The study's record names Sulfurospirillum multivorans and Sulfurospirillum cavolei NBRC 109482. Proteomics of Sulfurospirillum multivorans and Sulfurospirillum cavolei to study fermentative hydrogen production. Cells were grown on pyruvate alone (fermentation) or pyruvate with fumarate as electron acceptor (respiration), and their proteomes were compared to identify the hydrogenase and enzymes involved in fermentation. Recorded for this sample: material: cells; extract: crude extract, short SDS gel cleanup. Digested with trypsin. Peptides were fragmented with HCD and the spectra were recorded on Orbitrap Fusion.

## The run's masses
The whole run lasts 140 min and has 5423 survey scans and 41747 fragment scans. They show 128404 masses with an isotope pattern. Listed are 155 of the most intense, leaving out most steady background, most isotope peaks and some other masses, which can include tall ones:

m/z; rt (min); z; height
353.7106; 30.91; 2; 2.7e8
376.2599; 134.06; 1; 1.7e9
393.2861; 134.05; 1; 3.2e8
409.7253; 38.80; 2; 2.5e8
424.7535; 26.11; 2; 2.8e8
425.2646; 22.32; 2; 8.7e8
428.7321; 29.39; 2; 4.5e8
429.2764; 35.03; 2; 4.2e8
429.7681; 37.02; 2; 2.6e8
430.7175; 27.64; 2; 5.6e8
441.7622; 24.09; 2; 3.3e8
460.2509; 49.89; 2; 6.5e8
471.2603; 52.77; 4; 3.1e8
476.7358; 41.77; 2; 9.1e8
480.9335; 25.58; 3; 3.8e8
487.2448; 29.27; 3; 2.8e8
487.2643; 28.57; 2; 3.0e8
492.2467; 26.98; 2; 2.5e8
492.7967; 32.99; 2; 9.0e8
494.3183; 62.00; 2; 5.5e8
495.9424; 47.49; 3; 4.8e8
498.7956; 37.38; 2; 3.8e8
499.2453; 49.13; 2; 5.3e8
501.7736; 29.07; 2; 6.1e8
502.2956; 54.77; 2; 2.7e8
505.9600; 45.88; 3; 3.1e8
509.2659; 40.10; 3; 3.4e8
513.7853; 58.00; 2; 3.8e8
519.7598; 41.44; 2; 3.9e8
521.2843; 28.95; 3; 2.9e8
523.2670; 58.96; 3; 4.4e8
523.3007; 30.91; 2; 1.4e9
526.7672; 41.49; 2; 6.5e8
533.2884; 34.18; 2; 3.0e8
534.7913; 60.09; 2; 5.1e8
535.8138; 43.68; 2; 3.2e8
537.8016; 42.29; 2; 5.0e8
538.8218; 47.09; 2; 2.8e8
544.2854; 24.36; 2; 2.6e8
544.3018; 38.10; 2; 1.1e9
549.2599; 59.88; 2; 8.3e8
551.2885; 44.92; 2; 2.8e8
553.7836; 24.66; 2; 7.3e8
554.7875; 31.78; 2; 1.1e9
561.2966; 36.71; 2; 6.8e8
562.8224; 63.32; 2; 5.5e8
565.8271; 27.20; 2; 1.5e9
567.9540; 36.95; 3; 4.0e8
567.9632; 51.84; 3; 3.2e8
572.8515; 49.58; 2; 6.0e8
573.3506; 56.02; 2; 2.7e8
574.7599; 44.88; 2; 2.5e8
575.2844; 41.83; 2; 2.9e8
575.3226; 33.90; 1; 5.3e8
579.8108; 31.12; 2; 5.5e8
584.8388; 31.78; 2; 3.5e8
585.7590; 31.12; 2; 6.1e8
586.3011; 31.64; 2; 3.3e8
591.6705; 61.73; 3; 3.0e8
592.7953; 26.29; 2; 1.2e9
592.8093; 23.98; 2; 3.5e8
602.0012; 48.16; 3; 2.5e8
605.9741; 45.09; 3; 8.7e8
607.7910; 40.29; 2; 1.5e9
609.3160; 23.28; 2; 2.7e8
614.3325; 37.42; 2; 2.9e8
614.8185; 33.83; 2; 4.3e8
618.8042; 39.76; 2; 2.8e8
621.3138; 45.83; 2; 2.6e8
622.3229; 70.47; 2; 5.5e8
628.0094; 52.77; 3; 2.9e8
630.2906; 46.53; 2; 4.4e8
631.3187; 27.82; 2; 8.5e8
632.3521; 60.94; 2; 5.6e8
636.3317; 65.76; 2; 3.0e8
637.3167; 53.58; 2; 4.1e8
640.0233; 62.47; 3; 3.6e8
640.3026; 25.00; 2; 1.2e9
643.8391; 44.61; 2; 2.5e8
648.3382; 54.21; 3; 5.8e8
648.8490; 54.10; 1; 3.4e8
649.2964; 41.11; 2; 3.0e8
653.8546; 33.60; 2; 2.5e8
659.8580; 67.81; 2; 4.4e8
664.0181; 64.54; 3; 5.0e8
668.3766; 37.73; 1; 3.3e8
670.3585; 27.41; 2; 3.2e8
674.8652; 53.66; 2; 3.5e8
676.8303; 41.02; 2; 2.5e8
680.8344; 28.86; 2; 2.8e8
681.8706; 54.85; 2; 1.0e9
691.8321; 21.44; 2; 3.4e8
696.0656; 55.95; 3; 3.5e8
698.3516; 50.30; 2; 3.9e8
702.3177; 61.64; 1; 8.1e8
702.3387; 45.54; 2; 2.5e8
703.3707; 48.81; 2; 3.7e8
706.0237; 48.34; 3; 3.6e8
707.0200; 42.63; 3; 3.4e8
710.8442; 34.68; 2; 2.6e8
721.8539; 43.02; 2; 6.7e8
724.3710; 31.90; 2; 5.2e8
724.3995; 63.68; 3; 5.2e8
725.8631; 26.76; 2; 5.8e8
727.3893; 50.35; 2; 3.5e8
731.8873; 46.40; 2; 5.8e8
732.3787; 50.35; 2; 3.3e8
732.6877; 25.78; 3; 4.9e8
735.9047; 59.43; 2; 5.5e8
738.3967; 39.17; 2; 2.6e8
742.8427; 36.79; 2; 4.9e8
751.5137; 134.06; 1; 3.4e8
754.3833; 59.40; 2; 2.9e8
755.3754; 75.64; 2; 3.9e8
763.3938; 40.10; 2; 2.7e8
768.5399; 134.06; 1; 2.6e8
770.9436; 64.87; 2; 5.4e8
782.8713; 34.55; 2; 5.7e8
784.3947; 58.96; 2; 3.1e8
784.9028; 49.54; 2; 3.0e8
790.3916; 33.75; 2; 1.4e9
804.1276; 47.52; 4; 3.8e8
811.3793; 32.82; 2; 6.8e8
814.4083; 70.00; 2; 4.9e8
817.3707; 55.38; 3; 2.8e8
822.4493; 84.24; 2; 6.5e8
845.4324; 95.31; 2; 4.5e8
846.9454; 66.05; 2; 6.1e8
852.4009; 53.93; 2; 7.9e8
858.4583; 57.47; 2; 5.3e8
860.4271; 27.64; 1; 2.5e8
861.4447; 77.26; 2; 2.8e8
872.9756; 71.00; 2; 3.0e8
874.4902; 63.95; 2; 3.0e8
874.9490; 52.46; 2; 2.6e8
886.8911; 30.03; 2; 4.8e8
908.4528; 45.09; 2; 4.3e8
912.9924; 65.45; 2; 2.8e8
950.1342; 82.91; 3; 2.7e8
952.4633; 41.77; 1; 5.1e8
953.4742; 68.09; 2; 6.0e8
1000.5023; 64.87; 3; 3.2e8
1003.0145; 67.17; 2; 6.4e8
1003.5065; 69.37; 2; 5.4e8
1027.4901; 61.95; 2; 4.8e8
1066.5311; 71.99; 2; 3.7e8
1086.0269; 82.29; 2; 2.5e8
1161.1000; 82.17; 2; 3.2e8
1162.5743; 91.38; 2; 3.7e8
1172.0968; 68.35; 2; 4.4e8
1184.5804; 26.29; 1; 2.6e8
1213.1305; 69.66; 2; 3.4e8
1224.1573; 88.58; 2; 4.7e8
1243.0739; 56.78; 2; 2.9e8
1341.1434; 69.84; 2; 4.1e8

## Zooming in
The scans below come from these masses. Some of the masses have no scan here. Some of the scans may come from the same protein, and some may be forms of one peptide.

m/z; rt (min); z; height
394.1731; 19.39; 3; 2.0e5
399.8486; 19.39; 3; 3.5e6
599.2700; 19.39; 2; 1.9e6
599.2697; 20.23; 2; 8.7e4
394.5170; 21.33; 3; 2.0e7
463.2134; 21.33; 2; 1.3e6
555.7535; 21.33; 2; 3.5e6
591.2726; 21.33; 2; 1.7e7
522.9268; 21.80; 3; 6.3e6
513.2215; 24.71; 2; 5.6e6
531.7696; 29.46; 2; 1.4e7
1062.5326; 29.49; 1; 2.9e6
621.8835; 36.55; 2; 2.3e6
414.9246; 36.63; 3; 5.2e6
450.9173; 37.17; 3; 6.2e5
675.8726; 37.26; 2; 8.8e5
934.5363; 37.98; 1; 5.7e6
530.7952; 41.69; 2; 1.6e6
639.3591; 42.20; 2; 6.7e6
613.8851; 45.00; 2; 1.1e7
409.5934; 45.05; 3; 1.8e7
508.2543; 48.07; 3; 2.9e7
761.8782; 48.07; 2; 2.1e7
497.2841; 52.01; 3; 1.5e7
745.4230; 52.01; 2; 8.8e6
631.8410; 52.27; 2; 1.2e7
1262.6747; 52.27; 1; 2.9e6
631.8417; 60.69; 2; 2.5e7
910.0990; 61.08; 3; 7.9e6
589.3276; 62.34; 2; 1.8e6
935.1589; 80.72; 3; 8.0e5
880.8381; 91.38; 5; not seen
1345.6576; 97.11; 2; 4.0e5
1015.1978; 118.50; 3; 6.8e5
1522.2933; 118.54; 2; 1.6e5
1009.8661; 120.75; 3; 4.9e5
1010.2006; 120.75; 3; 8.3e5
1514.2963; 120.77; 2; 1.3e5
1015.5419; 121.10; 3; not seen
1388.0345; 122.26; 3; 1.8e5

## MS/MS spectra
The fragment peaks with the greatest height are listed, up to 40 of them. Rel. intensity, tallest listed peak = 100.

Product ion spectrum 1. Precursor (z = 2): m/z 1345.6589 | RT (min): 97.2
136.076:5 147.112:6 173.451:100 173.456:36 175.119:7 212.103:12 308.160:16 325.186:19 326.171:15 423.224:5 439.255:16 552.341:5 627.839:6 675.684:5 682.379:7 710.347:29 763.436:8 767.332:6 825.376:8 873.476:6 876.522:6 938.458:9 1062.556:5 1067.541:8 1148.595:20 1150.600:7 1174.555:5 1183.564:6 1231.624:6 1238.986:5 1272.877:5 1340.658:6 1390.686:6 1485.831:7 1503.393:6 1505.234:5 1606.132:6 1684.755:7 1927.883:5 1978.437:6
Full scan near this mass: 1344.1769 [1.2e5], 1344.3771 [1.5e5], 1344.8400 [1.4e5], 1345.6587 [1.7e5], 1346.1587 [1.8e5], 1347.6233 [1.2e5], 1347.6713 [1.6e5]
Interpreted peaks:
y1	175.119
b2	212.103
b3-NH3	308.160
b3	325.186
internal-LPD	326.171
internal-PLPD	423.224
internal-LPDL	439.255
internal-PDLIL	552.341
y6	710.347
b7	763.436
y7	825.376
b8	876.522
y8	938.458
y10	1148.595
y20-NH3 2+	1174.555
Potential peptides: {"NPLPDLILMDC(+57.02)QMPILDGFETTR picked at isotope +1": "85%"}

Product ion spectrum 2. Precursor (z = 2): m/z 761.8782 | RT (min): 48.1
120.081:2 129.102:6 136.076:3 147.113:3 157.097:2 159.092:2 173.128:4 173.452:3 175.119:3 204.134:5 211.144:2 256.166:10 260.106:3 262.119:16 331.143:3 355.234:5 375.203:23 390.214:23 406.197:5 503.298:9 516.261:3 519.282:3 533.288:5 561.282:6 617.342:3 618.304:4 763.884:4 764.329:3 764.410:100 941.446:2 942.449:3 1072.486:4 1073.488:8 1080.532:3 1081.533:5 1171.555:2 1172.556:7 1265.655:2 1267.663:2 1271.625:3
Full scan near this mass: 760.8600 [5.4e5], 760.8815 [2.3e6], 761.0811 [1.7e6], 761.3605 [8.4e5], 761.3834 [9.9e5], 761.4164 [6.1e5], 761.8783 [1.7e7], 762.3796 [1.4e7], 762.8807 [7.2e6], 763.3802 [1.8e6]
Interpreted peaks:
imm. F	120.081
imm. Y	136.076
y1	175.119
b2	260.106
b3	331.143
Potential peptides: {"MQAISYAHEVFAR": "90%"}

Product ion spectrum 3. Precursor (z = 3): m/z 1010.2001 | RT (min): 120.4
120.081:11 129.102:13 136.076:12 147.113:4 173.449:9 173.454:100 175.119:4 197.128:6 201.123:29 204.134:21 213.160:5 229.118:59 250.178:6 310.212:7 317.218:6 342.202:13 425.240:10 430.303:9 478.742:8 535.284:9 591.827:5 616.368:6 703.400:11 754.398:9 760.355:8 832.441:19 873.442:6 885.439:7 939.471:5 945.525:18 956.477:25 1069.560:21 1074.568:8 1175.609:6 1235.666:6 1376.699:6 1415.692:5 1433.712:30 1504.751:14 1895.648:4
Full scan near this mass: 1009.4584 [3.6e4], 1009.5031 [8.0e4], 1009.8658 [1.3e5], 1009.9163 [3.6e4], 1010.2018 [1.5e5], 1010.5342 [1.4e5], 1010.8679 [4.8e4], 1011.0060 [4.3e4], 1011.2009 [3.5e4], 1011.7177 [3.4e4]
Interpreted peaks:
y1-H2O	129.102
y1	147.113
internal-PV	197.128
a2	201.123
y2	204.134
internal-VI	213.160
b2	229.118
internal-LPV	310.212
y3	317.218
b3	342.202
internal-PVID	425.240
y4	430.303
y6	616.368
y7	703.400
y8	832.441
y9	945.525
y10	1074.568
y11	1175.609
y13	1376.699
y14-H2O	1415.692
y14	1433.712
y15	1504.751
Potential peptides: {"DLLPVIDSLEMAILAGSNTEIESGELLGK picked at isotope +1": "99%"}

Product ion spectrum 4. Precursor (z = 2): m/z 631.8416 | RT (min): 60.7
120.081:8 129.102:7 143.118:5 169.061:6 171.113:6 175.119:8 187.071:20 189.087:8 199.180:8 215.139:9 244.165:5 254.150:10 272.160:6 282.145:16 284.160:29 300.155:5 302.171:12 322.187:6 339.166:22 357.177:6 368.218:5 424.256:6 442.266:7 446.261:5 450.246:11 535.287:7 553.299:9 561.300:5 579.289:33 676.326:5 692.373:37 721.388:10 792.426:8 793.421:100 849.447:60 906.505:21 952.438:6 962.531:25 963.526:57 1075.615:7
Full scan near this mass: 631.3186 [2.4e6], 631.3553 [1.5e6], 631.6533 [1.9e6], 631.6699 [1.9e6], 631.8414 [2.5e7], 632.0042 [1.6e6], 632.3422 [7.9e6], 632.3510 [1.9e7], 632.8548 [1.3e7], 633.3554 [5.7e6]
Interpreted peaks:
imm. F	120.081
internal-GL-CO	143.118
b2-H2O	169.061
internal-GL	171.113
y1	175.119
b2	187.071
internal-LT	215.139
a3	272.160
b3-H2O	282.145
b3	300.155
y2	322.187
b4-H2O	339.166
b4	357.177
y3	450.246
b6-H2O	553.299
y4	579.289
y5	692.373
y6	793.421
y7	906.505
y8	963.526
Potential peptides: {"EGLGLTIEQFR": "99%"}
Looks chimeric with: TSLLGAFQAVEK, 2+, precursor 632.35. Ions: b2 189.087, b3 302.171, y4 446.261, y6 721.388, y7 792.426, y8 849.447, y9 962.531, y10 1075.615

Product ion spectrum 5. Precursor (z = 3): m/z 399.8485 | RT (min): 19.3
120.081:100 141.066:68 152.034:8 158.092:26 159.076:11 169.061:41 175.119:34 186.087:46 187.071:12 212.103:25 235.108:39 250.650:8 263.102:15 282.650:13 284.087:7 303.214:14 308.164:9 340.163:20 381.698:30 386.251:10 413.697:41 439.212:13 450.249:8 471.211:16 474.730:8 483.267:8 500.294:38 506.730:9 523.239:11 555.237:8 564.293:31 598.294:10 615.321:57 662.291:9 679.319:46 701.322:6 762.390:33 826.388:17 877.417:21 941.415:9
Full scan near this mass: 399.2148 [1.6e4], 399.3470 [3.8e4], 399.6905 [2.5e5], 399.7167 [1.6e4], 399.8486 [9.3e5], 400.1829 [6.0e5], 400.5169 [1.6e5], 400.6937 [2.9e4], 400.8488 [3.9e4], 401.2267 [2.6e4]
Interpreted peaks:
imm. F	120.081
a2	158.092
internal-AD-CO	159.076
b2-NH3	169.061
y1	175.119
b2	186.087
internal-AD	187.071
internal-DF-CO	235.108
y4-CH4SO 2+	250.650
internal-DF	263.102
y4 2+	282.650
y2	303.214
y5-CH4SO 2+	308.164
y5 2+	340.163
y6-CH4SO 2+	381.698
y3-CH4SO	386.251
y6 2+	413.697
y7-CH4SO 2+	439.212
y3	450.249
y7 2+	471.211
y8-CH4SO 2+	474.730
y4-CH4SO	500.294
y8 2+	506.730
y9-NH3 2+	555.237
y4	564.293
y5-CH4SO	615.321
y5-NH3	662.291
y5	679.319
y6-CH4SO	762.390
y6	826.388
y7-CH4SO	877.417
y7	941.415
Potential peptides: {"ANADFDNM(+15.99)KR": "99%"}

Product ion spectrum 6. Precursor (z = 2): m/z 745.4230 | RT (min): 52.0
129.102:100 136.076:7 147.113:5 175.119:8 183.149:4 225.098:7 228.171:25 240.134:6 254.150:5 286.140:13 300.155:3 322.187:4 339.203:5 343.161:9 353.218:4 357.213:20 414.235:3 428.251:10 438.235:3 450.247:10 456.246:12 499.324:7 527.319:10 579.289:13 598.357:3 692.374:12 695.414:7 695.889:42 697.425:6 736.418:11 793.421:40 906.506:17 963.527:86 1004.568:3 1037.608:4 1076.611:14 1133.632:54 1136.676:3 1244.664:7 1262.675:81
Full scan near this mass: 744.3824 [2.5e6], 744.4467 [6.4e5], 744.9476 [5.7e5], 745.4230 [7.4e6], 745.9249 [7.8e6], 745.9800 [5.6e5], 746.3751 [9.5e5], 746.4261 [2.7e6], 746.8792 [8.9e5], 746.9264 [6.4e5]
Relative to scan 4, the neutral mass is about 227.16 Da heavier. Shared peaks include scan 4's y1, y2, y3, y4, y5, y6, y7 and y8. Shifted by that mass: scan 4's b2 to 414.235 (b4 here), b3 to 527.319 (b5 here).
Interpreted peaks:
y1	175.119
b2	228.171
internal-EGL	300.155
y2	322.187
b3-H2O	339.203
b3	357.213
b4	414.235
internal-KEGL	428.251
y3	450.247
a5	499.324
b5	527.319
y4	579.289
y5	692.374
y12 2+	695.889
b7	697.425
precursor-H2O 2+	736.418
y6	793.421
y7	906.506
y8	963.527
y9	1076.611
y10	1133.632
y11-H2O	1244.664
y11	1262.675
Potential peptides: {"VKEGLGLTIEQFR": "99%"}

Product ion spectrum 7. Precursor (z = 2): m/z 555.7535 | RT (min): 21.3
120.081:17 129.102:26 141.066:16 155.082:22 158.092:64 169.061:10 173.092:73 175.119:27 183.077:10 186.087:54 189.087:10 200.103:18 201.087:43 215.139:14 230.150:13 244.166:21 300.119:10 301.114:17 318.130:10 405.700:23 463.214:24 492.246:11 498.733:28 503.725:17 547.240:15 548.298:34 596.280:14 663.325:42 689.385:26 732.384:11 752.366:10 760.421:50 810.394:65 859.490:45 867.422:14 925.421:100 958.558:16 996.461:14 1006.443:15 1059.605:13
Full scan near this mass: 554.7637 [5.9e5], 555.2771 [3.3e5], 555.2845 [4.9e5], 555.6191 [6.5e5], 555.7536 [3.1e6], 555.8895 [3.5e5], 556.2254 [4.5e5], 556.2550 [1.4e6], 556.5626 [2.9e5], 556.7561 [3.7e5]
Interpreted peaks:
imm. F	120.081
a2	158.092
b2-NH3	169.061
y1	175.119
b2	186.087
b3	301.114
y6 2+	405.700
y7 2+	463.214
y8 2+	498.733
precursor-NH3 2+	547.240
y4	548.298
y5	663.325
y6	810.394
y7	925.421
y8	996.461
Potential peptides: {"NADFDNMKR": "99%"}

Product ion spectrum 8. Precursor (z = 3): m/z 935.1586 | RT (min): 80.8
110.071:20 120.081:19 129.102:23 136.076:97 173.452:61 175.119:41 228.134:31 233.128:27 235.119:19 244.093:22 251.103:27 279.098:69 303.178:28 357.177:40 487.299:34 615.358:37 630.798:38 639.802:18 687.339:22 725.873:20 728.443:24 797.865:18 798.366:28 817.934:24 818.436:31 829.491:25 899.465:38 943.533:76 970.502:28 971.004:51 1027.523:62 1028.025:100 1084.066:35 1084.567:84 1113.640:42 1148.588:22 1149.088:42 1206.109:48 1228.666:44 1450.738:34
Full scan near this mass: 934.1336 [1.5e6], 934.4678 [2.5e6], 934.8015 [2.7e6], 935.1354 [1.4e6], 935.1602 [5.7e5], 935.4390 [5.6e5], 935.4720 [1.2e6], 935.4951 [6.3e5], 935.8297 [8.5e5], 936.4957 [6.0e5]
Interpreted peaks:
imm. H	110.071
y1	175.119
y2	303.178
internal-ALDG	357.177
y4	487.299
y5	615.358
b12-H2O 2+	630.798
b12 2+	639.802
b13-H2O 2+	687.339
y6	728.443
y7	829.491
y8	943.533
y10	1113.640
y11	1228.666
Potential peptides: {"QAPEIAHETAETLALDGINTLQAIQR": "90%"}

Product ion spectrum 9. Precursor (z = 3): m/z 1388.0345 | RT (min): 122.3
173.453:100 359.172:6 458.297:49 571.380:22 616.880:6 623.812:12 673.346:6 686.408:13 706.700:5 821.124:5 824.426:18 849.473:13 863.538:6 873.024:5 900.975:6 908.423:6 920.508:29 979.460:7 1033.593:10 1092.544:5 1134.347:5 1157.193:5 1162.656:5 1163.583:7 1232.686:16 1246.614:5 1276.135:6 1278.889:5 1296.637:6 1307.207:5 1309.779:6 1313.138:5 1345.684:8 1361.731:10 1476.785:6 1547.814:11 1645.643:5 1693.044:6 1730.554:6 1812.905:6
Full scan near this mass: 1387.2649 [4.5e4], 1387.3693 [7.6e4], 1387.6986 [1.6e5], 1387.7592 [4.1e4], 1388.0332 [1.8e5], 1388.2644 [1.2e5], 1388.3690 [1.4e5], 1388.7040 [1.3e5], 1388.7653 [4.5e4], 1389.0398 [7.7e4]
Interpreted peaks: -
Potential peptides: none found

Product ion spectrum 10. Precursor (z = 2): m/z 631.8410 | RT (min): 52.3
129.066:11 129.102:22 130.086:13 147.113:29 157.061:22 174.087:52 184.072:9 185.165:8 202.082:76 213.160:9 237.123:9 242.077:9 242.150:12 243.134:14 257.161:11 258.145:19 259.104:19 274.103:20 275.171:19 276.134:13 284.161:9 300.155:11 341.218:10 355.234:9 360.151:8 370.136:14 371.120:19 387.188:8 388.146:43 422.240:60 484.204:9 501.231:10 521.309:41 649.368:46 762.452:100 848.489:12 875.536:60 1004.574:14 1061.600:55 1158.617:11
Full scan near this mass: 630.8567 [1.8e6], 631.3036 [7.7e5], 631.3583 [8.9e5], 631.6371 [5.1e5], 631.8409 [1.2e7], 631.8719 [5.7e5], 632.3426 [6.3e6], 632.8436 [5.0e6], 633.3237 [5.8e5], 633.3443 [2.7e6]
Interpreted peaks:
y1-H2O	129.102
y1-NH3	130.086
y1	147.113
a2	174.087
b2-H2O	184.072
b2	202.082
b3-NH3	242.077
internal-LQ	242.150
internal-EI	243.134
y2-H2O	257.161
y2-NH3	258.145
b3	259.104
internal-SGE	274.103
y2	275.171
internal-FQ	276.134
internal-GEI	300.155
internal-LQV	341.218
internal-ILQ	355.234
a4	360.151
b4-H2O	370.136
b4-NH3	371.120
internal-SGEI	387.188
b4	388.146
y3	422.240
b5-NH3	484.204
b5	501.231
y4	521.309
y5	649.368
y6	762.452
y7	875.536
y8	1004.574
y9	1061.600
Potential peptides: {"NSGEILQVFQK": "99%"}

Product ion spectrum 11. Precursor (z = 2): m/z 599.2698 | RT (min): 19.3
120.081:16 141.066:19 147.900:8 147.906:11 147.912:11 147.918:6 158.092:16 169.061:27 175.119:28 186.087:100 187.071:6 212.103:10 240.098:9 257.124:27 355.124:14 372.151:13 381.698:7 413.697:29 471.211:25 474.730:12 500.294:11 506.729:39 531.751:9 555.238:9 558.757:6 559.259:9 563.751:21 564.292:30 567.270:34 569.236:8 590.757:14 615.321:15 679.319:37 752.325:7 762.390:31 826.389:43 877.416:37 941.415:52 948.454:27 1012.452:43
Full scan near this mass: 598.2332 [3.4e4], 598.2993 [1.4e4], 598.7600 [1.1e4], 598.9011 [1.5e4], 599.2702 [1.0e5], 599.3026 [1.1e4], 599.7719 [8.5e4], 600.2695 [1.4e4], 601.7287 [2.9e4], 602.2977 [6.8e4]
Same neutral mass as scan 5, at another charge and at about the same time. The peaks in common include that scan's y1, y4, y5, y6, y6 2+, y7, y7 2+ and y8 2+.
Interpreted peaks:
imm. F	120.081
a2	158.092
b2-NH3	169.061
y1	175.119
b2	186.087
internal-AD	187.071
b3-NH3	240.098
b3	257.124
b4-NH3	355.124
b4	372.151
y6-CH4SO 2+	381.698
y6 2+	413.697
y7 2+	471.211
y8-CH4SO 2+	474.730
y4-CH4SO	500.294
y8 2+	506.729
y9-CH4SO 2+	531.751
y9-NH3 2+	555.238
y9 2+	563.751
y4	564.292
precursor-CH4SO 2+	567.270
precursor-NH3 2+	590.757
y5-CH4SO	615.321
y5	679.319
y6-CH4SO	762.390
y6	826.389
y7-CH4SO	877.416
y7	941.415
y8-CH4SO	948.454
y8	1012.452
Potential peptides: {"ANADFDNM(+15.99)KR": "99%"}

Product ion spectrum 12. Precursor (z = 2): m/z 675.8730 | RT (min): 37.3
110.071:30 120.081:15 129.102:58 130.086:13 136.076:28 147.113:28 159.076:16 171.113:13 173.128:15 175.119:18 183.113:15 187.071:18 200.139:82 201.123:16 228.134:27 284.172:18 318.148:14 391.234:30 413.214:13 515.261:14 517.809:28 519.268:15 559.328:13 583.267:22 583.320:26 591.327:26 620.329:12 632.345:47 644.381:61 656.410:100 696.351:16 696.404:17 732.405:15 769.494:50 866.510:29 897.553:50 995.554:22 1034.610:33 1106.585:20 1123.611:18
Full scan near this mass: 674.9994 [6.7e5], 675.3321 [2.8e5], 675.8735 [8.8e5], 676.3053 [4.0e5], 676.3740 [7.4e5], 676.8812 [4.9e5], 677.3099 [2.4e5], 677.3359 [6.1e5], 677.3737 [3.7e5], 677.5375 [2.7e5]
Interpreted peaks:
imm. H	110.071
y1-H2O	129.102
y1-NH3	130.086
y1	147.113
a2	200.139
b2	228.134
y2	284.172
y3	413.214
y5	583.320
y6	696.404
y8	866.510
y9	995.554
y10-NH3	1106.585
y10	1123.611
Potential peptides: {"NIQEGLIAVEHK": "99%"}

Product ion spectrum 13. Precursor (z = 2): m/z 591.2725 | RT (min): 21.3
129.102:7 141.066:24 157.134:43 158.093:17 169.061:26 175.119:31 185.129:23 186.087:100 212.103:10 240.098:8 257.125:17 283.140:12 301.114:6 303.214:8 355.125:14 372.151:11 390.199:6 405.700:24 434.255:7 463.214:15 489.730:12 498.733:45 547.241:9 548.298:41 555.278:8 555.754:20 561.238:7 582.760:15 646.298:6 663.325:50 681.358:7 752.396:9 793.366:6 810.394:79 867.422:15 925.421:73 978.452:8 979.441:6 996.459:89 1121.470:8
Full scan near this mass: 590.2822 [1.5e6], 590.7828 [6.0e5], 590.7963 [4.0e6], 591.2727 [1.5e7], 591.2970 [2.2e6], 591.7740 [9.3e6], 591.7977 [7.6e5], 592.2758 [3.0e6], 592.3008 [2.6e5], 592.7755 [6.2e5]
Compared with scan 5, the neutral mass is about 15.99 Da lighter. Shared peaks include that scan's b2, y1 and y2. Shifted by that mass, divided by the ion's charge: that scan's y3 to 434.255, y4 to 548.298, y5 to 663.325, y6 to 810.394, y6 2+ to 405.700.
Interpreted peaks:
a2	158.093
b2-NH3	169.061
y1	175.119
b2	186.087
b3-NH3	240.098
b3	257.125
internal-NAD	301.114
y2	303.214
b4-NH3	355.125
b4	372.151
y6 2+	405.700
y3	434.255
y7 2+	463.214
y8-H2O 2+	489.730
y8 2+	498.733
y9-NH3 2+	547.241
y4	548.298
y9 2+	555.754
precursor-NH3 2+	582.760
y5-NH3	646.298
y5	663.325
y6-NH3	793.366
y6	810.394
y7	925.421
y8-H2O	978.452
y8	996.459
Potential peptides: {"ANADFDNMKR": "99%"}
Looks chimeric with: ALEDAYKNEK, 2+, precursor 590.80. Ions: b2 185.129, y3 390.199, y5 681.358, y6 752.396, y7 867.422

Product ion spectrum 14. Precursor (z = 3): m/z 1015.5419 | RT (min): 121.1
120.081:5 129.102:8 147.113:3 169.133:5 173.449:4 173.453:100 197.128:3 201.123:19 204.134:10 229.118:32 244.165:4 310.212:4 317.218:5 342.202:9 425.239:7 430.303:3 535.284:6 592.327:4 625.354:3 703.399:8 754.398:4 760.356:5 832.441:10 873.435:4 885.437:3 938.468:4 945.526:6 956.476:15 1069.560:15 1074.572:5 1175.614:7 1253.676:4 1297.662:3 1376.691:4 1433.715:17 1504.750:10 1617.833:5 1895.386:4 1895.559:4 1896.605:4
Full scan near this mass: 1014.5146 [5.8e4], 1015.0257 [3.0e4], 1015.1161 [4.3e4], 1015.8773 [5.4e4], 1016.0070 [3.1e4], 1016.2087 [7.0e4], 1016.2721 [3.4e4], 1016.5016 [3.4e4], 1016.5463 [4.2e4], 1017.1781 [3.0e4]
Interpreted peaks:
y1-H2O	129.102
y1	147.113
internal-PV-CO	169.133
internal-PV	197.128
a2	201.123
y2	204.134
b2	229.118
internal-LPV	310.212
y3	317.218
b3	342.202
internal-PVID	425.239
y4	430.303
internal-PVIDSL	625.354
y7	703.399
y8	832.441
y9	945.526
y10	1074.572
y11	1175.614
y13	1376.691
y14	1433.715
y15	1504.750
y16	1617.833
Potential peptides: {"DLLPVIDSLEM(+15.99)AILAGSNTEIESGELLGK picked at isotope +1": "85%"}

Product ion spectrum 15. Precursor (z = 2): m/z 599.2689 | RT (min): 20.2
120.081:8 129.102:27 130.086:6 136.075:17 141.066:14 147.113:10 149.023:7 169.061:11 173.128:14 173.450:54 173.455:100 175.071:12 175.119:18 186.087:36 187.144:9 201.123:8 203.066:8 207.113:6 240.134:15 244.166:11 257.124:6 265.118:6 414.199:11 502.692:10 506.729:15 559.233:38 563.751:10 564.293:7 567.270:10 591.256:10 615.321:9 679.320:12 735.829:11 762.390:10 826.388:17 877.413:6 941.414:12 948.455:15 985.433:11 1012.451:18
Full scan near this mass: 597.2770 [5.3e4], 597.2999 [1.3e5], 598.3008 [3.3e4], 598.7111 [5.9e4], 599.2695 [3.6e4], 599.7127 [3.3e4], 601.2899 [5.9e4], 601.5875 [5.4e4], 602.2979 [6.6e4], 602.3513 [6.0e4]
The same neutral mass as scan 5, in a different charge state. Recurring here: scan 5's b2, y1, y4, y5, y6, y7 and y8 2+.
Interpreted peaks:
imm. F	120.081
b2-NH3	169.061
y1	175.119
b2	186.087
b3	257.124
y8 2+	506.729
y9 2+	563.751
y4	564.293
precursor-CH4SO 2+	567.270
y5-CH4SO	615.321
y5	679.320
y6-CH4SO	762.390
y6	826.388
y7-CH4SO	877.413
y7	941.414
y8-CH4SO	948.455
y8	1012.451
Potential peptides: {"ANADFDNM(+15.99)KR": "99%"}

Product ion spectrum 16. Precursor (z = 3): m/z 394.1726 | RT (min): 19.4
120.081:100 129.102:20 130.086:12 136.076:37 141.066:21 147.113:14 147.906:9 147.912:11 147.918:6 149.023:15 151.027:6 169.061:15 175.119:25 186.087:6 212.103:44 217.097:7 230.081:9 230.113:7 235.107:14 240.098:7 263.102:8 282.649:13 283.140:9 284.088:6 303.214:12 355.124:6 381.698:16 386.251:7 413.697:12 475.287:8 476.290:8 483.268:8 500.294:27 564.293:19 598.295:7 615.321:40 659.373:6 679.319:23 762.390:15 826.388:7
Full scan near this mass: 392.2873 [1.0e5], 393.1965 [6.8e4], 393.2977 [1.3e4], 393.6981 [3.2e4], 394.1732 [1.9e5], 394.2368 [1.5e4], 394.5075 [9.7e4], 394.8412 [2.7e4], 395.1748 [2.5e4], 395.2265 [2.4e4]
Against scan 15, this peptide measures about 17.03 Da lighter. Recurring here: that scan's y1, y4, y5 and y6. Moved by the same mass: that scan's b2 to 169.061, b3 to 240.098.
Interpreted peaks:
imm. F	120.081
a2	141.066
b2	169.061
y1	175.119
a3	212.103
internal-DF-CO	235.107
b3	240.098
internal-DF	263.102
y4 2+	282.649
internal-N(-17.03)AD	284.088
y2	303.214
b4	355.124
y6-CH4SO 2+	381.698
y3-CH4SO	386.251
y6 2+	413.697
y4-CH4SO	500.294
y4	564.293
y5-CH4SO	615.321
y5	679.319
y6-CH4SO	762.390
y6	826.388
Potential peptides: {"AN(-17.03)ADFDNM(+15.99)KR": "60%"}

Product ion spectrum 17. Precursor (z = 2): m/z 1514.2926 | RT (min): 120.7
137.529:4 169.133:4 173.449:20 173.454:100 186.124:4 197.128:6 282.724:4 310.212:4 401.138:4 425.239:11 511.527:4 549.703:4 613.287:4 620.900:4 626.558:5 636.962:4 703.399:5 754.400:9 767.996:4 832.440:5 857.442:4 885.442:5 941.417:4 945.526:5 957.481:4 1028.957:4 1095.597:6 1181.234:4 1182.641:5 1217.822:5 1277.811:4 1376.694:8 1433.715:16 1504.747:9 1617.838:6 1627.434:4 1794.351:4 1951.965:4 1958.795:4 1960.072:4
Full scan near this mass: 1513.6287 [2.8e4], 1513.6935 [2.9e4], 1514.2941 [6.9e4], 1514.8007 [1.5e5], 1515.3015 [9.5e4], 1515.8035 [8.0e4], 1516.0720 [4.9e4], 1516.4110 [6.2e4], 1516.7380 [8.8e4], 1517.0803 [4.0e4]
Interpreted peaks:
y2-H2O	186.124
y7	703.399
y8	832.440
y9	945.526
b10	1095.597
y13	1376.694
y14	1433.715
y15	1504.747
y16	1617.838
Potential peptides: {"DLLPVIDSLEMAILAGSNTEIESGELLGK": "90%"}

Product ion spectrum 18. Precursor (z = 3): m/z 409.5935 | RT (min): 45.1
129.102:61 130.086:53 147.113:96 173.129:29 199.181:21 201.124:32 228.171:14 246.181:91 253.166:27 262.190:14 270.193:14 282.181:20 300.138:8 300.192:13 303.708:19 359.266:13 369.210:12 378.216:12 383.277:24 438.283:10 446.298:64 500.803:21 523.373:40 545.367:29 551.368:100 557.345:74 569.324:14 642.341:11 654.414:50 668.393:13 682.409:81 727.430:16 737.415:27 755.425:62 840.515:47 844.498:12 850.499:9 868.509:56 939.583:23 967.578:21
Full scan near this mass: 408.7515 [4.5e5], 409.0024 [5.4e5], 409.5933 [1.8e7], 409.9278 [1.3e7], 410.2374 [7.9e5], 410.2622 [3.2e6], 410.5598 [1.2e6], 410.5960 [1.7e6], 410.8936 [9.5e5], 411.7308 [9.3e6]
Interpreted peaks:
y1-H2O	129.102
y1-NH3	130.086
y1	147.113
internal-SI-CO	173.129
a2	199.181
internal-SI	201.124
y2-H2O	228.171
y2	246.181
internal-LR	270.193
internal-VSI-H2O	282.181
internal-PAM	300.138
internal-VSI	300.192
y3	359.266
b3	383.277
internal-LRPA	438.283
y4	446.298
y9 2+	500.803
a5	523.373
y5	545.367
b5	551.368
y10 2+	557.345
a6	654.414
b6	682.409
a8	840.515
y8	844.498
b8-H2O	850.499
b8	868.509
Potential peptides: {"ILRPAMVSIVK": "99%"}

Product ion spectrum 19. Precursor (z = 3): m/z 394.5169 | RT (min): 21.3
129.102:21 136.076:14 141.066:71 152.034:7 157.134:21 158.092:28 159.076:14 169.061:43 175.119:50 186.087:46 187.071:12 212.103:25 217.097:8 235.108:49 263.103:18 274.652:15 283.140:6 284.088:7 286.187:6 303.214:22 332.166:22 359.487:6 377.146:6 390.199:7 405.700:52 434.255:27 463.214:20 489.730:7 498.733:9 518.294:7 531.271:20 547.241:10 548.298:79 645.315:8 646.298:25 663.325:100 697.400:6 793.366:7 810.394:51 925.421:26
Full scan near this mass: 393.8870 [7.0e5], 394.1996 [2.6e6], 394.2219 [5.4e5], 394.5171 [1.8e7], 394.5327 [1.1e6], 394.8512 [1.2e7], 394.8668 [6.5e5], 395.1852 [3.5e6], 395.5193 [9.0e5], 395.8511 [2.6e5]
The same neutral mass as scan 13, at another charge and at about the same time. The peaks in common include that scan's y3, y4, y5, y6, y6 2+, y7, y7 2+ and y8 2+.
Interpreted peaks:
a2	158.092
internal-AD-CO	159.076
b2-NH3	169.061
y1	175.119
b2	186.087
internal-AD	187.071
internal-DF-CO	235.108
internal-DF	263.103
y4 2+	274.652
y2-NH3	286.187
y2	303.214
y5 2+	332.166
internal-FDN	377.146
y6 2+	405.700
y3	434.255
y7 2+	463.214
y8-H2O 2+	489.730
y8 2+	498.733
y4-NH3	531.271
y9-NH3 2+	547.241
y4	548.298
y5-H2O	645.315
y5-NH3	646.298
y5	663.325
y6-NH3	793.366
y6	810.394
y7	925.421
Potential peptides: {"ANADFDNMKR": "99%"}

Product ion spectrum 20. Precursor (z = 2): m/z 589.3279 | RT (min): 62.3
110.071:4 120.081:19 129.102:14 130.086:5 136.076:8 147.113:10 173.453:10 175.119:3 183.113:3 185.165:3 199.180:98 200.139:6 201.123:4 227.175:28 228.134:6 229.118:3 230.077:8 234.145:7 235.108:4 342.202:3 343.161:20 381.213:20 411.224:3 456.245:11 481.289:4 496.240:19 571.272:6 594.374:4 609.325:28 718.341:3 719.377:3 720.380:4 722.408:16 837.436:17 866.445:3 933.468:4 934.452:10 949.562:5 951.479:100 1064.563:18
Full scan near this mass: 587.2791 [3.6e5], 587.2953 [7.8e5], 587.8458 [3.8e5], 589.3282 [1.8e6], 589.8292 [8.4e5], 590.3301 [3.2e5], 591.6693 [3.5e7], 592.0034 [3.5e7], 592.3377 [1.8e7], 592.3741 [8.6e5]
Interpreted peaks:
imm. F	120.081
y1-H2O	129.102
y1-NH3	130.086
y1	147.113
a2	199.180
internal-IN-CO	200.139
internal-DI-CO	201.123
b2	227.175
internal-IN	228.134
internal-DI	229.118
internal-ND	230.077
y2	234.145
internal-FS	235.108
internal-DIL	342.202
internal-IND	343.161
y3	381.213
b4	456.245
y4	496.240
y5	609.325
y6	722.408
y7	837.436
y8-H2O	933.468
y8-NH3	934.452
y8	951.479
y9	1064.563
Potential peptides: {"IINDILDFSK": "99%"}

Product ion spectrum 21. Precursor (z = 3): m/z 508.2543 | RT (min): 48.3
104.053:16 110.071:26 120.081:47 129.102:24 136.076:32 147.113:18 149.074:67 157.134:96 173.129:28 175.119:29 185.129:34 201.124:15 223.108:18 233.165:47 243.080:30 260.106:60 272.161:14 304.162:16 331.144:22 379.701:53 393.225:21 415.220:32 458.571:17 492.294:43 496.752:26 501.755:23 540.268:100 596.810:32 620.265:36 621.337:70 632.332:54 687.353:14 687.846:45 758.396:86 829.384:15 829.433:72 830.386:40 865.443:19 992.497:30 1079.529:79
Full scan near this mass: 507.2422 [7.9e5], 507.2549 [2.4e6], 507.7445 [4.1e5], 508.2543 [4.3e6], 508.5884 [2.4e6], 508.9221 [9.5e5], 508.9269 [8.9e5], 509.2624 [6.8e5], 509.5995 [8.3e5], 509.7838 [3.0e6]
The same neutral mass as scan 2, at another charge and at about the same time. Shared peaks include scan 2's b2, b3 and y1.
Interpreted peaks:
imm. M	104.053
imm. H	110.071
imm. F	120.081
imm. Y	136.076
internal-AI-CO	157.134
internal-IS-CO	173.129
y1	175.119
internal-AI	185.129
internal-IS	201.124
b2-NH3	243.080
b2	260.106
internal-AIS	272.161
b3	331.144
y6 2+	379.701
y3	393.225
y7 2+	415.220
y4	492.294
y8 2+	496.752
y9 2+	540.268
y10 2+	596.810
y5	621.337
y11 2+	632.332
y12-H2O 2+	687.353
y12-NH3 2+	687.846
y6	758.396
y7	829.433
y8	992.497
y9	1079.529
Potential peptides: {"MQAISYAHEVFAR": "99%"}

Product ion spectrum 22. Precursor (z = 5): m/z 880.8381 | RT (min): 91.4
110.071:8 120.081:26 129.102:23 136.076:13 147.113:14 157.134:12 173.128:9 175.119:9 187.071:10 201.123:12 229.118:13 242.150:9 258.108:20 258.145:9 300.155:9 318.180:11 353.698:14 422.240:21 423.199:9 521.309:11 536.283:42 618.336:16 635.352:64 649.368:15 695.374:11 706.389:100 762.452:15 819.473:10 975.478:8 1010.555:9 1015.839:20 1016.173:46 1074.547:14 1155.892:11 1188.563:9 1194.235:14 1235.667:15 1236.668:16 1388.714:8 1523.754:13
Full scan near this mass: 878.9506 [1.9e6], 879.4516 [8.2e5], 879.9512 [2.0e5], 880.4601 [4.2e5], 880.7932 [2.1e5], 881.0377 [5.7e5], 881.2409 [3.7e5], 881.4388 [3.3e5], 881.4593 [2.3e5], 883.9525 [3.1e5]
Interpreted peaks:
imm. H	110.071
imm. F	120.081
y1-H2O	129.102
y1	147.113
internal-GE	187.071
internal-VE-CO	201.123
internal-VE	229.118
internal-QL	242.150
y2-NH3	258.145
internal-AID	300.155
b6 2+	318.180
b7 2+	353.698
y3	422.240
b4	423.199
y4	521.309
b5	536.283
b6	635.352
y5	649.368
b7	706.389
y6	762.452
b8	819.473
y26 3+	1015.839
y26 3+ iso1	1016.173
y30 3+	1155.892
y31 3+	1194.235
Potential peptides: {"HGVELVAIDGTFDPNFHEAIMQLESEEKNSGEILQVFQK picked at isotope +1": "70%", "HGVELVAIDGTFDPN(+0.98)FHEAIMQLESEEKNSGEILQVFQK": "10%", "HGVELVAIDGTFDPNFHEAIMQLESEEKN(+0.98)SGEILQVFQK": "5%"}

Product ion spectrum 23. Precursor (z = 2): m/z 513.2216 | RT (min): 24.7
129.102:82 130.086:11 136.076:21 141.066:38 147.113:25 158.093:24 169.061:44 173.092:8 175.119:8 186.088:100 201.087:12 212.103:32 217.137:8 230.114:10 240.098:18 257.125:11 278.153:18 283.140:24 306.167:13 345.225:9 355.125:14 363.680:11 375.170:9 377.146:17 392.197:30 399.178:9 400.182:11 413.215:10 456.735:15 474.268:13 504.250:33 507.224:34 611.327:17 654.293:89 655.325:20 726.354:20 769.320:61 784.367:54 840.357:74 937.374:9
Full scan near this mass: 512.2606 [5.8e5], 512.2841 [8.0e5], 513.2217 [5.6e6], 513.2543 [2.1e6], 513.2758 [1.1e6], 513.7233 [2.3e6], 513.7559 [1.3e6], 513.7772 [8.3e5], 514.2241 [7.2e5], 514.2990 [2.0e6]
Relative to scan 19, the neutral mass is about 156.10 Da lighter. Shared peaks include scan 19's b2. Shifted by that mass: scan 19's y2 to 147.113 (y1 here), y3 to 278.153 (y2 here), y4 to 392.197 (y3 here), y5 to 507.224 (y4 here), y6 to 654.293 (y5 here).
Interpreted peaks:
y1-H2O	129.102
y1-NH3	130.086
y1	147.113
a2	158.093
b2-NH3	169.061
b2	186.088
b3-NH3	240.098
b3	257.125
y2	278.153
b4-NH3	355.125
y3-NH3	375.170
internal-FDN	377.146
y3	392.197
y4	507.224
y5	654.293
y6	769.320
y7	840.357
y8-NH3	937.374
Potential peptides: {"ANADFDNMK": "99%"}

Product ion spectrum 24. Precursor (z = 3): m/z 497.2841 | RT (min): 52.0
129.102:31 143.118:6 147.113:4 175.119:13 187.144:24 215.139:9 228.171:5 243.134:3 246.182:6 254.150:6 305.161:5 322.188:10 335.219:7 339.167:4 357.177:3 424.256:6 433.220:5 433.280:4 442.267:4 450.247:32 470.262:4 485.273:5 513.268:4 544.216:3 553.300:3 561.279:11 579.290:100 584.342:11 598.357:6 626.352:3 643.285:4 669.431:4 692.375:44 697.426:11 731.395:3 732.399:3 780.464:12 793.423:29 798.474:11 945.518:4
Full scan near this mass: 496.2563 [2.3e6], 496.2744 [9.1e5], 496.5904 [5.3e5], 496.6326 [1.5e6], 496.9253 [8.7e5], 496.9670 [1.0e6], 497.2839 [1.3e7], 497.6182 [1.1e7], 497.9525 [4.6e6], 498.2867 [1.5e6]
The same neutral mass as scan 6, at another charge and at about the same time. Shared peaks include scan 6's b2, b7, y1, y2, y3, y4, y5 and y6.
Interpreted peaks:
y1	175.119
internal-LT-CO	187.144
internal-LT	215.139
b2	228.171
internal-IE	243.134
y2-NH3	305.161
y2	322.188
internal-EGLG	357.177
y3-NH3	433.220
y3	450.247
y4-H2O	561.279
y4	579.290
b6	584.342
a7	669.431
y5	692.375
b7	697.426
b8-H2O	780.464
y6	793.423
b8	798.474
y8-H2O	945.518
Potential peptides: {"VKEGLGLTIEQFR": "98%"}

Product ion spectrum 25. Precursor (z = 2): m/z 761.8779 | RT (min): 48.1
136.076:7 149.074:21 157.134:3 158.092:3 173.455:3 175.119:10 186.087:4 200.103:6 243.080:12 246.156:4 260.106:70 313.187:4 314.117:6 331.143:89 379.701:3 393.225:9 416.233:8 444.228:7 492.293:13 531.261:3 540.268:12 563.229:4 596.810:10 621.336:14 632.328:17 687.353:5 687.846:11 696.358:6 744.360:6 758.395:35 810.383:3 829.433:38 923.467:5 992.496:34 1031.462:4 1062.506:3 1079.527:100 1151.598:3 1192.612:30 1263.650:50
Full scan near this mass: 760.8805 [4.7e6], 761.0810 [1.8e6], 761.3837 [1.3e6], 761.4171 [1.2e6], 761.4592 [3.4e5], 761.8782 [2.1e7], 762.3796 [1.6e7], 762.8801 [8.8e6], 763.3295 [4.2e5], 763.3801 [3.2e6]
The same neutral mass as scan 21, at another charge and at about the same time. Shared peaks include that scan's y6, y6 2+, y7, y8, y9, y9 2+, y10 2+ and y11 2+.
Interpreted peaks:
imm. Y	136.076
y1-NH3	158.092
y1	175.119
internal-QA	200.103
b2-NH3	243.080
y2	246.156
b2	260.106
internal-QAI	313.187
b3-NH3	314.117
b3	331.143
y6 2+	379.701
y3	393.225
a4	416.233
b4	444.228
y4	492.293
b5	531.261
y9 2+	540.268
y10 2+	596.810
y5	621.336
y11 2+	632.328
y12-H2O 2+	687.353
y12-NH3 2+	687.846
y12 2+	696.358
y6	758.395
y7	829.433
y8	992.496
b9	1031.462
y9-NH3	1062.506
y9	1079.527
y10	1192.612
y11	1263.650
Potential peptides: {"MQAISYAHEVFAR": "99%"}

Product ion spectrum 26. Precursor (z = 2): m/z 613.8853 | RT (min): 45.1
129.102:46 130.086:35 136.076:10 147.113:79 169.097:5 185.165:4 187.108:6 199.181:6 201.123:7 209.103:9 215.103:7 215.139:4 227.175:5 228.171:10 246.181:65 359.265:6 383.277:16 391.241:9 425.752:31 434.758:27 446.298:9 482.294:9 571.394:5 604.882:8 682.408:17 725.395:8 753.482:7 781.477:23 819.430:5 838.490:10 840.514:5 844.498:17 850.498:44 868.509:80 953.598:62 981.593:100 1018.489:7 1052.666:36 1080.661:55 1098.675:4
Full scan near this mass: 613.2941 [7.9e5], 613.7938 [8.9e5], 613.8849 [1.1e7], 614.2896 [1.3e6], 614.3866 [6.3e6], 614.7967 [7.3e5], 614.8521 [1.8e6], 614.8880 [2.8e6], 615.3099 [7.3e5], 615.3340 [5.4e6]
Same neutral mass as scan 18, at another charge and at about the same time. Recurring here: that scan's b3, b6, b8, y1, y2, y3, y4 and y8.
Interpreted peaks:
y1-H2O	129.102
y1-NH3	130.086
y1	147.113
internal-PA	169.097
internal-VS	187.108
a2	199.181
internal-SI	201.123
b2	227.175
y2-H2O	228.171
y2	246.181
y3	359.265
b3	383.277
b7 2+	391.241
b8-H2O 2+	425.752
b8 2+	434.758
y4	446.298
b9-H2O 2+	482.294
precursor-H2O 2+	604.882
b6	682.408
a7	753.482
b7	781.477
a8	840.514
y8	844.498
b8-H2O	850.498
b8	868.509
a9	953.598
b9	981.593
a10	1052.666
b10	1080.661
Potential peptides: {"ILRPAMVSIVK": "99%"}

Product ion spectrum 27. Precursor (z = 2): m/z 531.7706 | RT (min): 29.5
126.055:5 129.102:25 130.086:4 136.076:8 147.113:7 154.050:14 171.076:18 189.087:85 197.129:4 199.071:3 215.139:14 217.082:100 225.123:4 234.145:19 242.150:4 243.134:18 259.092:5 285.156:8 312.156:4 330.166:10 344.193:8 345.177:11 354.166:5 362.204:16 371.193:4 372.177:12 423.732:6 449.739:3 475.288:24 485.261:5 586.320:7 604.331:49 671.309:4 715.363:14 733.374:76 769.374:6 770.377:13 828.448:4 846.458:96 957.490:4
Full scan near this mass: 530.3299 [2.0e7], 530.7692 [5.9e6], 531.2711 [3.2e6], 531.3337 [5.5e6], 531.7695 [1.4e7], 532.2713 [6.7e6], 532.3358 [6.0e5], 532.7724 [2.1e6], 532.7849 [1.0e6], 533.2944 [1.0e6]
Interpreted peaks:
y1-H2O	129.102
y1-NH3	130.086
y1	147.113
a2	189.087
b2-H2O	199.071
internal-EL-CO	215.139
b2	217.082
internal-EL-H2O	225.123
y2	234.145
internal-LQ	242.150
internal-EL	243.134
internal-EE	259.092
b3-H2O	312.156
b3	330.166
y3-H2O	344.193
y3-NH3	345.177
internal-ELE-H2O	354.166
y3	362.204
internal-ELQ	371.193
internal-ELE	372.177
y7 2+	423.732
y4	475.288
internal-LEEL	485.261
y5-H2O	586.320
y5	604.331
y6-H2O	715.363
y6	733.374
y7-H2O	828.448
y7	846.458
y8-H2O	957.490
Potential peptides: {"SELEELQSK": "99%"}

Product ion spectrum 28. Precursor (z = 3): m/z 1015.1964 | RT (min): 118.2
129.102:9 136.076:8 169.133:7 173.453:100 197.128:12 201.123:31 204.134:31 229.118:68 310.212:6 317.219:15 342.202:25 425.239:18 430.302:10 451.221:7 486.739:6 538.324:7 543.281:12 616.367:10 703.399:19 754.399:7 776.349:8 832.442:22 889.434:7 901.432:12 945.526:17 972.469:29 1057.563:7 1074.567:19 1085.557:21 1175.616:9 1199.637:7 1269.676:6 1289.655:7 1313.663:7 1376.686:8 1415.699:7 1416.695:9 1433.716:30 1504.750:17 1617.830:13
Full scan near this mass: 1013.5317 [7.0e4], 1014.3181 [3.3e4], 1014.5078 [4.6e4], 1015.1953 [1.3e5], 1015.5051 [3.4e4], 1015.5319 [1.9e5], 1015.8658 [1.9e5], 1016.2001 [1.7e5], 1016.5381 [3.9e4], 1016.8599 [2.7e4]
Relative to scan 17, this peptide measures about 16.00 Da heavier. Recurring here: scan 17's y7, y8, y9, y13, y14, y15 and y16.
Interpreted peaks:
y1-H2O	129.102
internal-PV-CO	169.133
internal-PV	197.128
a2	201.123
y2	204.134
b2	229.118
internal-LPV	310.212
y3	317.219
b3	342.202
internal-PVID	425.239
y4	430.302
b5	538.324
y6	616.367
y7	703.399
y8	832.442
y9	945.526
y10	1074.567
y11	1175.616
y12	1289.655
b12	1313.663
y13	1376.686
y14-H2O	1415.699
y14-NH3	1416.695
y14	1433.716
y15	1504.750
y16	1617.830
Potential peptides: {"DLLPVIDSLEM(+15.99)AILAGSNTEIESGELLGK": "99%"}

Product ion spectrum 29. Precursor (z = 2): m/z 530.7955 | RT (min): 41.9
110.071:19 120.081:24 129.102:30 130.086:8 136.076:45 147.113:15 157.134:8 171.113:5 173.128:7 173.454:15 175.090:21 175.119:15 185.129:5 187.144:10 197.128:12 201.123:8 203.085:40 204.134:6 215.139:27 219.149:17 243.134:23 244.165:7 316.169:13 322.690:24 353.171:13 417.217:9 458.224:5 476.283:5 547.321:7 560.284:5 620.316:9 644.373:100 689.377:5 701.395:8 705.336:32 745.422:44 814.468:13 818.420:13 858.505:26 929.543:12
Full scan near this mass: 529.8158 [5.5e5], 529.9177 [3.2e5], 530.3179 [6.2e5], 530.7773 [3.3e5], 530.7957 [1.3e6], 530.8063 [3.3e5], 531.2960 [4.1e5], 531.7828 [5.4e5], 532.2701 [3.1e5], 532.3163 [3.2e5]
Interpreted peaks:
internal-AI-CO	157.134
internal-SL-CO	173.128
a2	175.090
y1	175.119
internal-AI	185.129
internal-IT-CO	187.144
internal-IT-H2O	197.128
internal-SL	201.123
b2	203.085
internal-IT	215.139
b3	316.169
y6 2+	322.690
b4	417.217
y4	476.283
y5	547.321
y6	644.373
y7	745.422
y8	858.505
y9	929.543
Potential peptides: {"MAITPASLTR": "99%"}

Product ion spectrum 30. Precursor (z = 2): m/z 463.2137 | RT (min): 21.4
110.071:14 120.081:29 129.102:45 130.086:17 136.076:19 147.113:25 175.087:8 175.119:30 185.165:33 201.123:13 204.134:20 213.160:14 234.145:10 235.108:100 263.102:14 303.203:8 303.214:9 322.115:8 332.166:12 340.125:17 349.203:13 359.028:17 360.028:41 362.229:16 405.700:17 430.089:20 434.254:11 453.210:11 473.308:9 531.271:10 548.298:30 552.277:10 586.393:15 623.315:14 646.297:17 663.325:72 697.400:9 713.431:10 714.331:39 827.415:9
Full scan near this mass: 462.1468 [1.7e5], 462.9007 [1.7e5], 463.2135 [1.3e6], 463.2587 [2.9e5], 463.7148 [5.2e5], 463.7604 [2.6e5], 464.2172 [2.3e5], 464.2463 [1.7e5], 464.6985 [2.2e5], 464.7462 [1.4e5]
Relative to scan 7, the neutral mass is about 185.08 Da lighter. The two peak together, so the shorter may have broken off the longer in the ion source. Shared peaks include that scan's y1, y4, y5 and y6 2+.
Interpreted peaks:
imm. F	120.081
y1	175.119
a2	235.108
b2	263.102
y2	303.214
y5 2+	332.166
y6 2+	405.700
y3	434.254
y4-NH3	531.271
y4	548.298
y5-NH3	646.297
y5	663.325
Potential peptides: {"DFDNMKR": "99%"}

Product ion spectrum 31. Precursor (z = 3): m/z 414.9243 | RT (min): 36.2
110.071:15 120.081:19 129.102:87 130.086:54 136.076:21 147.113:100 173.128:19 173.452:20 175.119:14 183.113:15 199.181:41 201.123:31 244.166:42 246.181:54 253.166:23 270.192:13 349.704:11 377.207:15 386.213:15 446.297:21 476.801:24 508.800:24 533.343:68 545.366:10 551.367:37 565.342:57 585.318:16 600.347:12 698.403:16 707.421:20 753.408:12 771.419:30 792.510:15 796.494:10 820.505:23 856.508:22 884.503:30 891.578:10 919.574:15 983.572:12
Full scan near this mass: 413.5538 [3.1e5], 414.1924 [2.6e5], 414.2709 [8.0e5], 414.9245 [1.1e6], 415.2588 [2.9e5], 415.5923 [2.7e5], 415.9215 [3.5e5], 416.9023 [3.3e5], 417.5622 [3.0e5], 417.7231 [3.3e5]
Relative to scan 18, the neutral mass is about 15.99 Da heavier. The peaks in common include that scan's b5, y1, y2, y4 and y5. Shifted by that mass, divided by the ion's charge: that scan's b6 to 698.403, b8 to 884.503, y9 2+ to 508.800, y10 2+ to 565.342.
Interpreted peaks:
y1-H2O	129.102
y1-NH3	130.086
y1	147.113
internal-SI-CO	173.128
internal-SI-H2O	183.113
a2	199.181
internal-SI	201.123
y2	246.181
internal-LR	270.192
b6 2+	349.704
y4	446.297
y9-CH4SO 2+	476.801
y9 2+	508.800
y10-CH4SO 2+	533.343
y5	545.366
b5	551.367
y10 2+	565.342
b6	698.403
y8-CH4SO	796.494
b8-CH4SO	820.505
a8	856.508
b8	884.503
Potential peptides: {"ILRPAM(+15.99)VSIVK": "99%"}

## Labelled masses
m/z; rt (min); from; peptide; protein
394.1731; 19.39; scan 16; AN(-17.03)ADFDNM(+15.99)KR (uncertain); grpE, if the peptide is right
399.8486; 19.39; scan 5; ANADFDNM(+15.99)KR; grpE
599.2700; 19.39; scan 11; ANADFDNM(+15.99)KR; grpE
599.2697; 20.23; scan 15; ANADFDNM(+15.99)KR; grpE
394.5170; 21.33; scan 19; ANADFDNMKR; grpE
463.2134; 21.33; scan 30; DFDNMKR; grpE
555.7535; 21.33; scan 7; NADFDNMKR; grpE
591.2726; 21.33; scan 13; ANADFDNMKR; grpE
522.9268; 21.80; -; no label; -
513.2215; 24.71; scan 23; ANADFDNMK; grpE
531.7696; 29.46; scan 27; SELEELQSK; grpE
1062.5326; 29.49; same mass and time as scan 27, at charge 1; SELEELQSK; grpE
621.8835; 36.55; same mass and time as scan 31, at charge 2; ILRPAM(+15.99)VSIVK; grpE
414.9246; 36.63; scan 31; ILRPAM(+15.99)VSIVK; grpE
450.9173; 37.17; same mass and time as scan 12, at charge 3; NIQEGLIAVEHK; Sensory/regulatory protein RpfC (A0AA86ANE8)
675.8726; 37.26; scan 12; NIQEGLIAVEHK; Sensory/regulatory protein RpfC (A0AA86ANE8)
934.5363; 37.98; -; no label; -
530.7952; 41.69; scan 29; MAITPASLTR; Sensory/regulatory protein RpfC (A0AA86ANE8)
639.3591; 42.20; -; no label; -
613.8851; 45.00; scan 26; ILRPAMVSIVK; grpE
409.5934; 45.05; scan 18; ILRPAMVSIVK; grpE
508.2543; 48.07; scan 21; MQAISYAHEVFAR; grpE
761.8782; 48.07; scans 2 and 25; MQAISYAHEVFAR; grpE
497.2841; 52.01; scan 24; VKEGLGLTIEQFR; grpE
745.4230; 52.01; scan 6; VKEGLGLTIEQFR; grpE
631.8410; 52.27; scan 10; NSGEILQVFQK; grpE
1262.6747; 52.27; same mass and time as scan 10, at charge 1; NSGEILQVFQK; grpE
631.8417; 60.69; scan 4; EGLGLTIEQFR; grpE
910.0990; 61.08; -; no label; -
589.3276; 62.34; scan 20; IINDILDFSK; Sensory/regulatory protein RpfC (A0AA86ANE8)
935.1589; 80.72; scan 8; QAPEIAHETAETLALDGINTLQAIQR; Sensory/regulatory protein RpfC (A0AA86ANE8)
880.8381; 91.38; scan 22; HGVELVAIDGTFDPNFHEAIMQLESEEKNSGEILQVFQK picked at isotope +1 (uncertain); grpE
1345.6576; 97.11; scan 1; NPLPDLILMDC(+57.02)QMPILDGFETTR picked at isotope +1; Sensory/regulatory protein RpfC (A0AA86ANE8)
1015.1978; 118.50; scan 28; DLLPVIDSLEM(+15.99)AILAGSNTEIESGELLGK; grpE
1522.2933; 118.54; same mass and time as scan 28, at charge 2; DLLPVIDSLEM(+15.99)AILAGSNTEIESGELLGK; grpE
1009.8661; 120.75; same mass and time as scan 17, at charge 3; DLLPVIDSLEMAILAGSNTEIESGELLGK; grpE
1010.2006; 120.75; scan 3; DLLPVIDSLEMAILAGSNTEIESGELLGK picked at isotope +1; grpE
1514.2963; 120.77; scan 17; DLLPVIDSLEMAILAGSNTEIESGELLGK; grpE
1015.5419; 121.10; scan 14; DLLPVIDSLEM(+15.99)AILAGSNTEIESGELLGK picked at isotope +1; grpE
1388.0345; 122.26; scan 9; no label; -

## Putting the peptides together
- Scans 1, 8, 12, 20 and 29: 5 peptides of Sensory/regulatory protein RpfC (SMUL_2357, A0AA86ANE8). These scans cover residues 164-175, 371-380, 748-770, 826-851 and 955-964 of its 1023 residues.
- Scans 2, 3, 4, 5, 6, 7, 10, 11, 13, 14, 15, 17, 18, 19, 21, 22, 23, 24, 25, 26, 27, 28, 30 and 31: 12 peptides of Protein GrpE (grpE, A0AA86DZU0). These scans cover residues 37-45, 56-65, 72-126, 132-170 and 178-188 of its 188 residues. Scan 16 may belong here too.